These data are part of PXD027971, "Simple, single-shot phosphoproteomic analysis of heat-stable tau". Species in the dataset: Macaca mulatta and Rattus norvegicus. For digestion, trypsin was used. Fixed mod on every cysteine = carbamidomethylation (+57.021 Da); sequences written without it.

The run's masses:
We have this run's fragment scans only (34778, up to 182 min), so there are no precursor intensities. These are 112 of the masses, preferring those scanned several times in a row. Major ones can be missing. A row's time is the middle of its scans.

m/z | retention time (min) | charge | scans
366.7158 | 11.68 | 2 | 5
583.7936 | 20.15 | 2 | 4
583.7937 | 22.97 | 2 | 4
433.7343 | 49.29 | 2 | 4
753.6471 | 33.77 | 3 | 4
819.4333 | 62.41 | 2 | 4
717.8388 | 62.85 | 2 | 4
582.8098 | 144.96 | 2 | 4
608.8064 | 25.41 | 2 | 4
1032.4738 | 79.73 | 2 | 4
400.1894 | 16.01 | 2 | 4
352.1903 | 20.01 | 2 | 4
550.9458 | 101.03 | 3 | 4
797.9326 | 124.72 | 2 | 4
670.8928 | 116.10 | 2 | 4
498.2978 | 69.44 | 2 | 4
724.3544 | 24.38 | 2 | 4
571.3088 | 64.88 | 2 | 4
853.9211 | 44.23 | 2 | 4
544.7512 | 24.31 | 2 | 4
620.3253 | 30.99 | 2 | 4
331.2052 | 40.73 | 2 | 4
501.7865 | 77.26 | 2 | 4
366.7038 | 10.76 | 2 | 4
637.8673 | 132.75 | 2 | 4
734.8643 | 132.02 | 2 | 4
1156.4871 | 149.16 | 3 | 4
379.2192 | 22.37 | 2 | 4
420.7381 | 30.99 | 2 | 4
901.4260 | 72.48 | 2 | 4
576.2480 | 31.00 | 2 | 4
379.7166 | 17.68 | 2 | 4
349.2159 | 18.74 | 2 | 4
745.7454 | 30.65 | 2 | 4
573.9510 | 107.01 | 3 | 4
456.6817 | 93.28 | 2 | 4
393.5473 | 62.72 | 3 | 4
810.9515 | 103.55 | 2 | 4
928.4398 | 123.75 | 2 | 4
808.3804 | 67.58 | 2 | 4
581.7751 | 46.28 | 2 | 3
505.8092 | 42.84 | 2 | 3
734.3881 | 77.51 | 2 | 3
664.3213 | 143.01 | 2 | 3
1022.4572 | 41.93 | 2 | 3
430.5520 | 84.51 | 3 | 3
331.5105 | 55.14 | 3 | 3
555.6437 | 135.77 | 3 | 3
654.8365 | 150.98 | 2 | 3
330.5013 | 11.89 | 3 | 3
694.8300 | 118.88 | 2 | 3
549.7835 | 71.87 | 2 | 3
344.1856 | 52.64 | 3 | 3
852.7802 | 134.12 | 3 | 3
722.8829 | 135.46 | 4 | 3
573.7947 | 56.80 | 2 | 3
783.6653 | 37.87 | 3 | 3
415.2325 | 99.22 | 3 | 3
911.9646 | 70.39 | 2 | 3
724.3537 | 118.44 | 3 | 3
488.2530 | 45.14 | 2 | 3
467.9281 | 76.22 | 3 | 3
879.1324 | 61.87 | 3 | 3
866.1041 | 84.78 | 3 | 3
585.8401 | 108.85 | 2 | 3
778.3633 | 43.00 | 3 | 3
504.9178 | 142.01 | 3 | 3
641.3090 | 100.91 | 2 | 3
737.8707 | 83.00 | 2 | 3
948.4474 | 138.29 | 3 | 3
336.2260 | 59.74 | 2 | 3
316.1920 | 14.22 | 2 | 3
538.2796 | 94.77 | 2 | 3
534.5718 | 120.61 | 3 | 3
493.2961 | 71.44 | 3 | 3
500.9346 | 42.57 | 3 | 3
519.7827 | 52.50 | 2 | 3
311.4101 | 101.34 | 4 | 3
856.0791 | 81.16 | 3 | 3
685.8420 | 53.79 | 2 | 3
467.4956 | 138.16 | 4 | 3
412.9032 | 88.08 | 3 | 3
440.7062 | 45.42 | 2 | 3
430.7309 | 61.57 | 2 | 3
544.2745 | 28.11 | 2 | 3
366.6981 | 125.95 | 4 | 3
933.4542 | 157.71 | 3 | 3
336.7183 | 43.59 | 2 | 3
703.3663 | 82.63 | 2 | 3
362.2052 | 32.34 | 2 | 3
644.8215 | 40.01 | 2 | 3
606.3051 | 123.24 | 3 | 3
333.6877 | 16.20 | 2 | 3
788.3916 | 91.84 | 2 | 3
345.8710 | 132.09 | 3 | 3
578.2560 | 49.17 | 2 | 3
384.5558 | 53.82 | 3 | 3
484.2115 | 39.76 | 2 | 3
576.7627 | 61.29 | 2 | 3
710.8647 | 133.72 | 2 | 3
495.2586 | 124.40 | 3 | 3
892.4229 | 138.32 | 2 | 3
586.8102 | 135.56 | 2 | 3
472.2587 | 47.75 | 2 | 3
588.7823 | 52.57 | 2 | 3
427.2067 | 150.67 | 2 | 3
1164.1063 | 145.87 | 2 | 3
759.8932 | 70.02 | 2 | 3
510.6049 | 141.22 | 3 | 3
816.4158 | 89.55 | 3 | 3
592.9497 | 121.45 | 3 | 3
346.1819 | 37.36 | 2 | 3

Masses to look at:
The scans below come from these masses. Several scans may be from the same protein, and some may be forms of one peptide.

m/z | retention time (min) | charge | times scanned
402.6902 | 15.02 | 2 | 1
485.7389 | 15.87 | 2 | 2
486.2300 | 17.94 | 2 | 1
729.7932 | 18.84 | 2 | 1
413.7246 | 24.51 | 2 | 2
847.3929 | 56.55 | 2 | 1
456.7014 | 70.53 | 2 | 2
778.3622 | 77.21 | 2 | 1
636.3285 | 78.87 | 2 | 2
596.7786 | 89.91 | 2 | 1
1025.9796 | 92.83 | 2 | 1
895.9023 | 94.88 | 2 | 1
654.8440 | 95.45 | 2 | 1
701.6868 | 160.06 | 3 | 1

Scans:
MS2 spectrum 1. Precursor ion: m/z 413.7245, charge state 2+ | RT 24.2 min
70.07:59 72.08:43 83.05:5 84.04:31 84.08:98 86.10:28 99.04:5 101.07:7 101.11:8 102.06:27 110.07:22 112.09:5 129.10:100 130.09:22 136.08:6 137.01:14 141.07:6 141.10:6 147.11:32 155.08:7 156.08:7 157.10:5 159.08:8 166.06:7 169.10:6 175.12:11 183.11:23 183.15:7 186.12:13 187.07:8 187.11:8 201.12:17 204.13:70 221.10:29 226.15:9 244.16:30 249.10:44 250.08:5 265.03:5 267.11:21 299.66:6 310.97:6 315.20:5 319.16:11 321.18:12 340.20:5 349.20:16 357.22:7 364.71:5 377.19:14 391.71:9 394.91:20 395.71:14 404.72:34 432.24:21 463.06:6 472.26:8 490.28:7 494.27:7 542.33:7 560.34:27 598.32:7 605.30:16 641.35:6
Possible identities:
  EHKLDGK [85%]
Fragment matches:
84.04  imm E-H2O
84.08  imm K-NH3
86.10  imm L/I
101.11  imm K
102.06  a1
110.07  imm H
129.10  y1-H2O
130.09  y1-NH3
147.11  y1
186.12  y2-H2O
187.11  y2-NH3
204.13  y2
249.10  b2-H2O
267.11  b2
319.16  y3
340.20  y6-H2O++
349.20  y6++
377.19  b3-H2O
404.72  precursor-H2O++
432.24  y4
490.28  b4-H2O
494.27  int HKLD
542.33  y5-H2O
560.34  y5
605.30  b5-H2O

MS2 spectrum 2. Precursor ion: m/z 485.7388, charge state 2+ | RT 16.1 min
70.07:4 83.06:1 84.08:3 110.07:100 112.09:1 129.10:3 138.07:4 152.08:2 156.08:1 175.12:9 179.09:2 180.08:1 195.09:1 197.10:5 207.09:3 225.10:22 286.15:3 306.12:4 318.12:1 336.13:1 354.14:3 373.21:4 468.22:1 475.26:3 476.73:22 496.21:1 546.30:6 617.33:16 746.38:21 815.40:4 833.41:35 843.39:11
Possible identities:
  HSEAATAQR [99%]
From: Heterogeneous nuclear ribonucleoprotein D0 (HNRNPD, F7AVH8)
Fragment matches:
110.07  imm H
112.09  imm R-NH3
175.12  y1
197.10  a2
207.09  b2-H2O
225.10  b2
286.15  y2-NH3
336.13  b3-H2O
354.14  b3
468.22  a5
475.26  y4
476.73  precursor-H2O++
496.21  b5
546.30  y5
617.33  y6
746.38  y7
815.40  y8-H2O
833.41  y8

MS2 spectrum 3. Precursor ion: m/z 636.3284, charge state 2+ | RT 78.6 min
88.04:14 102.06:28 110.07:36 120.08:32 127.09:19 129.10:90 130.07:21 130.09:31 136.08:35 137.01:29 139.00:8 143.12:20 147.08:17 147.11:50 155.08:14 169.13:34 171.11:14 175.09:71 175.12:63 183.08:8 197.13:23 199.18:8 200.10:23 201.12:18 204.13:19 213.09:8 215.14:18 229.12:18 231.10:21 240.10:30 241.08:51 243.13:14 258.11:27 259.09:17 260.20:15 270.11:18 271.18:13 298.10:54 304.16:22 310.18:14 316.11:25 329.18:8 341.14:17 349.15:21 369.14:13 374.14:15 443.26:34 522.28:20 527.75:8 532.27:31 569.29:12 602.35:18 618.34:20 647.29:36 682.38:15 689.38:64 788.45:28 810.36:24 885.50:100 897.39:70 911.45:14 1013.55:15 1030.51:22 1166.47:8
Possible identities:
  EEGAPVSGDLLGK [99%]
From: Erythrocyte membrane protein band 4.1 like 1 (EPB41L1, F6UAX5)
Fragment matches:
88.04  imm D
102.06  a1
129.10  y1-H2O
130.09  y1-NH3
147.11  y1
204.13  y2
231.10  a2
240.10  int EGA-H2O
241.08  b2-H2O
258.11  int EGA
259.09  b2
298.10  b3-H2O
316.11  b3
369.14  b4-H2O
443.26  y9++
569.29  int PVSGDL
602.35  y6
689.38  y7
788.45  y8
885.50  y9
1013.55  y11

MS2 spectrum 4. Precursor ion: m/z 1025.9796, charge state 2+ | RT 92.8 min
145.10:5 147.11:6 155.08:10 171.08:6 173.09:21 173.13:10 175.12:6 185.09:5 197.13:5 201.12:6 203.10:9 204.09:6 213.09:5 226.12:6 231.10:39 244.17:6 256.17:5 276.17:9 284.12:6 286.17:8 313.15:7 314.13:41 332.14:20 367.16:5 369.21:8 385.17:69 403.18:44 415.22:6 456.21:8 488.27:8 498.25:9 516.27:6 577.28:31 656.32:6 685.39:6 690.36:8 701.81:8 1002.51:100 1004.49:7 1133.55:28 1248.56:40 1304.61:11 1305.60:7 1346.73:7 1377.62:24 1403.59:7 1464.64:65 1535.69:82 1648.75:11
Possible identities:
  TQ[Deamidated]TAIASEDMPNTLTEAEK [98%]
From: Spectrin beta chain (SPTBN1, I0FIZ4)
Fragment matches:
145.10  int TA-CO
147.11  y1
155.08  int TA-H2O
173.09  int TA
203.10  a2
213.09  b2-H2O
231.10  b2
256.17  int AIA
286.17  int TAI
314.13  b3-H2O
332.14  b3
385.17  b4-H2O
403.18  b4
415.22  int Q[Deamidated]TAI
488.27  a5
498.25  b5-H2O
516.27  b5
577.28  y5
656.32  b7-H2O
690.36  y6
1002.51  y9
1133.55  y10
1248.56  y11
1377.62  y12
1464.64  y13
1535.69  y14
1648.75  y15

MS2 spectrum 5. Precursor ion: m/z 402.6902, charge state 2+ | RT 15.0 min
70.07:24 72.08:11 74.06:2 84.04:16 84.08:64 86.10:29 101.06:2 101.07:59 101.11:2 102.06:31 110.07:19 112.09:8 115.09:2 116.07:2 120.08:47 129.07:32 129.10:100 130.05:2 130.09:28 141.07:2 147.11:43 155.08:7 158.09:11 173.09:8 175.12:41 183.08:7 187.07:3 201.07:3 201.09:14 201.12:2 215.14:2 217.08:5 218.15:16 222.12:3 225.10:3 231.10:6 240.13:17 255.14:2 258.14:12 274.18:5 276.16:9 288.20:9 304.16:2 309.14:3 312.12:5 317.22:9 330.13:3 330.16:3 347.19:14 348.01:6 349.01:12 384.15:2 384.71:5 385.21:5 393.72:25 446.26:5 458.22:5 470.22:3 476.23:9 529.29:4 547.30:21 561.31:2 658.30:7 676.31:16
Possible identities:
  QEAEEAK [75%]
  AQEEEAK [15%]
Another sequence also explains some of the peaks.
From: Moesin (Msn, O35763, Rattus norvegicus), if the peptide is right
Fragment matches (first sequence):
84.04  imm E-H2O
84.08  imm K-NH3
101.07  a1
101.11  imm K
102.06  imm E
129.10  y1-H2O
130.09  y1-NH3
147.11  y1
201.12  y2-NH3
218.15  y2
312.12  b3-NH3
330.13  int EAE
330.16  y3-NH3
347.19  y3
458.22  y4-H2O
476.23  y4
658.30  y6-H2O
676.31  y6

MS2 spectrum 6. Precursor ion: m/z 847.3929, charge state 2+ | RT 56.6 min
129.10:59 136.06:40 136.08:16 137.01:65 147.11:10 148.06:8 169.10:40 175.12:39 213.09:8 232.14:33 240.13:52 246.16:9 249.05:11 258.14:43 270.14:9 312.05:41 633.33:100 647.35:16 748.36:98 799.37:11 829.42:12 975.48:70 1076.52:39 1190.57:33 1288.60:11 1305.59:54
Possible identities:
  VSAMDNTQVDGSASVGR [99%]
From: Erythrocyte membrane protein band 4.1 like 1 (EPB41L1, F6UAX5)
Fragment matches:
169.10  b2-H2O
175.12  y1
232.14  y2
240.13  b3-H2O
258.14  b3
633.33  y7
748.36  y8
829.42  y9-H2O
975.48  y10
1076.52  y11
1190.57  y12
1305.59  y13

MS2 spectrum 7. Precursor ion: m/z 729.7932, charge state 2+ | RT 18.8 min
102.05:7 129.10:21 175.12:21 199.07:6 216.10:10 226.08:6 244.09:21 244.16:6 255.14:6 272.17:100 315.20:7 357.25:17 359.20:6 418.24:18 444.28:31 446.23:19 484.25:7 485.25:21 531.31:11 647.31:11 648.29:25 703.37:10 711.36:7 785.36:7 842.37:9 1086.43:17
Possible identities:
  NEEDEGHSN[Deamidated]SSPR [98%]
From: Heterogeneous nuclear ribonucleoprotein D0 (HNRNPD, F7AVH8)
Fragment matches:
102.05  imm E
175.12  y1
216.10  a2
226.08  b2-H2O
244.09  b2
255.14  y2-NH3
272.17  y2
359.20  y3
446.23  y4
648.29  y6
785.36  y7
842.37  y8
1086.43  y10

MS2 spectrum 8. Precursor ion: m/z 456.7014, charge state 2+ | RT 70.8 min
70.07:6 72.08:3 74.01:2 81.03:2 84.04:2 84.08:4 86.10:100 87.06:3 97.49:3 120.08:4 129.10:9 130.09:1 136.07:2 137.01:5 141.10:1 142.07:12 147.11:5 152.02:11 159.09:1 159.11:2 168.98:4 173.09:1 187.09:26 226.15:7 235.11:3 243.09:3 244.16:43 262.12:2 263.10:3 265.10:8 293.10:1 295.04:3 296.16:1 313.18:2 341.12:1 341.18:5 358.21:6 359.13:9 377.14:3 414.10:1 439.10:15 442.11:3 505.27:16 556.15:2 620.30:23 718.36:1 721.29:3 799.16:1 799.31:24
Possible identities: none found

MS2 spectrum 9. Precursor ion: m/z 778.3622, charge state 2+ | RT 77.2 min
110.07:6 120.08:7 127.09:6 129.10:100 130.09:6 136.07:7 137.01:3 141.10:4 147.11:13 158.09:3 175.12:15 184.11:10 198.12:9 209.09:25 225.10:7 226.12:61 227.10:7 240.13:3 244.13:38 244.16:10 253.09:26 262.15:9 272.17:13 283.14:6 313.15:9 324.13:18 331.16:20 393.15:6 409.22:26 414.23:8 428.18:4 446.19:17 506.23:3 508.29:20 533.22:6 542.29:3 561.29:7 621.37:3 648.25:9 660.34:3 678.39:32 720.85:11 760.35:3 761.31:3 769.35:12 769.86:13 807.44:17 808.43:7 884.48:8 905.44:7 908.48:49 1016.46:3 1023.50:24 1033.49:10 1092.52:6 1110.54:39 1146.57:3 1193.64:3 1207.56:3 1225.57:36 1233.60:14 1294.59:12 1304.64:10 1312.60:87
Possible identities:
  DKSDSDTEGLVFSR [99%]
From: Erythrocyte membrane protein band 4.1 like 1 (EPB41L1, F6UAX5)
Fragment matches:
120.08  imm F
158.09  y1-NH3
175.12  y1
226.12  b2-H2O
227.10  b2-NH3
244.13  b2
313.15  b3-H2O
331.16  b3
409.22  y3
428.18  b4-H2O
446.19  b4
508.29  y4
533.22  b5
621.37  y5
648.25  b6
678.39  y6
720.85  y13++
769.35  precursor-H2O++
769.86  precursor-NH3++
807.44  y7
908.48  y8
1023.50  y9
1092.52  y10-H2O
1110.54  y10
1207.56  y11-H2O
1225.57  y11
1294.59  b12
1312.60  y12

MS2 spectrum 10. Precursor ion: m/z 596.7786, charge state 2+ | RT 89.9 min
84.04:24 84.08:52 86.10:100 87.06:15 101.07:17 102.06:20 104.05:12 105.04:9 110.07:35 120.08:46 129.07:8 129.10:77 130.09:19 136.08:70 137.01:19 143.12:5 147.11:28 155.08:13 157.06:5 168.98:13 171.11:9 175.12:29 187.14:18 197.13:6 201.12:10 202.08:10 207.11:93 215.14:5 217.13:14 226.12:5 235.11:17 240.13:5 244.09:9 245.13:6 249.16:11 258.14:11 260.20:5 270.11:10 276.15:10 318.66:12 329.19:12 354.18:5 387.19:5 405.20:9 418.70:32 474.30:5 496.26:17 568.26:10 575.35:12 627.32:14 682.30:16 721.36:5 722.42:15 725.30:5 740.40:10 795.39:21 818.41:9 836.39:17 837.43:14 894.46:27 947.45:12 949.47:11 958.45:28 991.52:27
Possible identities:
  SFYLNYEEK [99%]
From: Erythrocyte membrane protein band 4.1 like 1 (EPB41L1, F6UAX5)
Fragment matches:
84.04  imm E-H2O
84.08  imm K-NH3
86.10  imm L/I
87.06  imm N
102.06  imm E
120.08  imm F
129.10  y1-H2O
130.09  y1-NH3
136.08  imm Y
147.11  y1
207.11  a2
235.11  b2
258.14  y2-H2O
276.15  y2
387.19  y3-H2O
405.20  y3
568.26  y4
682.30  y5
795.39  y6
958.45  y7
Further peaks fit a co-eluting peptide: SNPGDFTLSVR/2 at m/z 596.80, with y1 175.12, b2 202.08, y4 474.30, y5 575.35, y6 722.42, y8 894.46, y9 991.52

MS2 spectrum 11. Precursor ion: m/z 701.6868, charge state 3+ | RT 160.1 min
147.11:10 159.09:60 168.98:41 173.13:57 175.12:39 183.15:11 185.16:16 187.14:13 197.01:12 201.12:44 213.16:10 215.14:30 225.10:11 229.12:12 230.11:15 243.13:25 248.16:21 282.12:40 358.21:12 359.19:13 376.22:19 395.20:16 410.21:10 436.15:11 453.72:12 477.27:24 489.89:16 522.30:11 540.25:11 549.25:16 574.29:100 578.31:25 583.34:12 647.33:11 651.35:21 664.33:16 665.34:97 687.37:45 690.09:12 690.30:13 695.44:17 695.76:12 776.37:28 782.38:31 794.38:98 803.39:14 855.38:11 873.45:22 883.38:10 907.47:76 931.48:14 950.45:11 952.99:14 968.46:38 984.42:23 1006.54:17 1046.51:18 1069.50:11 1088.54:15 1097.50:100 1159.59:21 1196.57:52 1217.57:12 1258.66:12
Possible identities:
  LTGLHEMWEVLESTTQTK [99%]
From: Spectrin beta chain (SPTBN1, I0FIZ4)
Fragment matches:
147.11  y1
159.09  imm W
185.16  int VL-CO
187.14  a2
201.12  int EV-CO
213.16  int VL
215.14  b2
229.12  int EV
230.11  int TQ
243.13  int LE
248.16  y2
358.21  y3-H2O
359.19  y3-NH3
376.22  y3
477.27  y4
522.30  b5
540.25  b9-H2O++
549.25  b9++
578.31  y5
647.33  y6-H2O
665.34  y6
776.37  y7-H2O
782.38  b7
794.38  y7
907.47  y8
950.45  b8-H2O
968.46  b8
1006.54  y9
1069.50  a9
1097.50  b9
1196.57  b10
Further peaks fit a co-eluting peptide: SGHLTSVHSPEEHSFINSFGHENTWIGLNDR/5 at m/z 701.73, with y1 175.12, b3 282.12, b4 395.20, y5 574.29, y6 687.37, y7 873.45, y9 1088.54

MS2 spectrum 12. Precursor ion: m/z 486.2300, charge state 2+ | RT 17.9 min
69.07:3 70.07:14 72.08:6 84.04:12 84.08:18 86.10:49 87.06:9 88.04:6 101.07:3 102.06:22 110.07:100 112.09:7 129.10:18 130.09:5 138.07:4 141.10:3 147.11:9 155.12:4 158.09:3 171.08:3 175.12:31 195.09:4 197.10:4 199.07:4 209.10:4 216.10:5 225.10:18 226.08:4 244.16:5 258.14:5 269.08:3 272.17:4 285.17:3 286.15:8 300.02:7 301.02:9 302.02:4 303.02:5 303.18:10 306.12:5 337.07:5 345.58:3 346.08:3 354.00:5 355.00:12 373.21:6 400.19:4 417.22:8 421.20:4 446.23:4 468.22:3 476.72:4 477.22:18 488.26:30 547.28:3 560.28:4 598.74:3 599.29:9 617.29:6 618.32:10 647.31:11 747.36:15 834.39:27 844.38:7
Possible identities: not identified

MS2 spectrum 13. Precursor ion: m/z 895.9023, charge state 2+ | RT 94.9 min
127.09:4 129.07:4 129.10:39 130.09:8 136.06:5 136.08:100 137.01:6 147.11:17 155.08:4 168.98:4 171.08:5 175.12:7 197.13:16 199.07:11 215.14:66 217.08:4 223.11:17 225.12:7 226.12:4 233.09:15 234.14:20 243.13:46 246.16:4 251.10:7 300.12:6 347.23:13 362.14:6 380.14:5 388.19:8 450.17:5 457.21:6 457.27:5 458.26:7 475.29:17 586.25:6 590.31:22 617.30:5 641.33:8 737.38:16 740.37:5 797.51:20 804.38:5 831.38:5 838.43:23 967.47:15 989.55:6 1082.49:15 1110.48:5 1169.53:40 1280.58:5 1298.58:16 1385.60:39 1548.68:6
Possible identities:
  ELYSESDETFDQISK [99%]
From: Multimerin-2 (MMRN2, F7H4X6)
Fragment matches:
129.10  y1-H2O
130.09  y1-NH3
136.08  imm Y
147.11  y1
199.07  int SE-H2O
215.14  a2
217.08  int SE
223.11  int YS-CO
225.12  b2-H2O
233.09  int YS-H2O
234.14  y2
243.13  b2
251.10  int YS
347.23  y3
362.14  int YSE-H2O
380.14  int YSE
388.19  b3-H2O
457.27  y4-H2O
458.26  y4-NH3
475.29  y4
590.31  y5
737.38  y6
831.38  y14++
838.43  y7
967.47  y8
1082.49  y9
1169.53  y10
1298.58  y11
1385.60  y12

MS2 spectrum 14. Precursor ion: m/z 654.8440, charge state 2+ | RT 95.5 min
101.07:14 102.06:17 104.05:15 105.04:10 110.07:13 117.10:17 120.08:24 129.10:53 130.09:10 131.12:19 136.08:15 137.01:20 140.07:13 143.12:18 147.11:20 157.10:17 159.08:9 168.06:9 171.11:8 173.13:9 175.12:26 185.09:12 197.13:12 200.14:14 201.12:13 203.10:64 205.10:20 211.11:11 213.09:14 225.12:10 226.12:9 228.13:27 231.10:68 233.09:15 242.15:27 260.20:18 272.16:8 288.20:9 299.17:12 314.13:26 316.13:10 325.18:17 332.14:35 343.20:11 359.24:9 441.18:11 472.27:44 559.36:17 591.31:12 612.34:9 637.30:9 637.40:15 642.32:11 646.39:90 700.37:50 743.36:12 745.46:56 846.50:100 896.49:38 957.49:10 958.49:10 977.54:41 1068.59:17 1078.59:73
Possible identities:
  TETMTVSSLAIR [99%]
From: Erythrocyte membrane protein band 4.1 like 1 (EPB41L1, F6UAX5)
Fragment matches:
102.06  imm E
104.05  imm M
173.13  int TV-CO
175.12  y1
201.12  int TV
203.10  a2
205.10  int TM-CO
213.09  b2-H2O
231.10  b2
233.09  int TM
272.16  int SLA
288.20  y2
314.13  b3-H2O
332.14  b3
359.24  y3
559.36  y5
646.39  y6
745.46  y7
846.50  y8
977.54  y9
1078.59  y10
Further peaks fit a co-eluting peptide: LQTAPVPMPDLK/2 at m/z 655.36, with y1 147.11, b2 242.15, y2 260.20, b3 343.20, y4 472.27, y6 700.37, y8 896.49

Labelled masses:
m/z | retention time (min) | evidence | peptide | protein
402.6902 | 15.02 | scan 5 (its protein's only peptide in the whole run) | QEAEEAK (uncertain) | Msn, if the peptide is right (rests on one peptide)
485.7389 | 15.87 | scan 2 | HSEAATAQR | HNRNPD
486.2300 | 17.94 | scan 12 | not assigned | -
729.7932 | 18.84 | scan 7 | NEEDEGHSN[Deamidated]SSPR | HNRNPD
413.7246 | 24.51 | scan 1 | EHKLDGK | -
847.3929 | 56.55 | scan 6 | VSAMDNTQVDGSASVGR | EPB41L1
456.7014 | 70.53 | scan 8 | not assigned | -
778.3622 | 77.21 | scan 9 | DKSDSDTEGLVFSR | EPB41L1
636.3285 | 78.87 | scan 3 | EEGAPVSGDLLGK | EPB41L1
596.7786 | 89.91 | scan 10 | SFYLNYEEK | EPB41L1
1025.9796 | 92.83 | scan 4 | TQ[Deamidated]TAIASEDMPNTLTEAEK | SPTBN1
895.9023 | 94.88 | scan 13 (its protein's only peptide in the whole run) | ELYSESDETFDQISK | MMRN2 (rests on one peptide)
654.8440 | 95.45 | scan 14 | TETMTVSSLAIR | EPB41L1
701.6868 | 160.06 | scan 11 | LTGLHEMWEVLESTTQTK | SPTBN1

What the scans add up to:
- Scans 2 and 7: 2 peptides of Heterogeneous nuclear ribonucleoprotein D0 (HNRNPD, F7AVH8). These scans cover residues 73-94 of its 355 residues.
- Scans 3, 6, 9, 10 and 14: 5 peptides of Erythrocyte membrane protein band 4.1 like 1 (EPB41L1, F6UAX5). These scans cover residues 798-806, 910-922, 1361-1374, 1412-1423 and 1436-1452 of its 1595 residues.
- Scans 4 and 11: 2 peptides of Spectrin beta chain (SPTBN1, I0FIZ4). These scans cover residues 1081-1099 and 1355-1372 of its 2364 residues.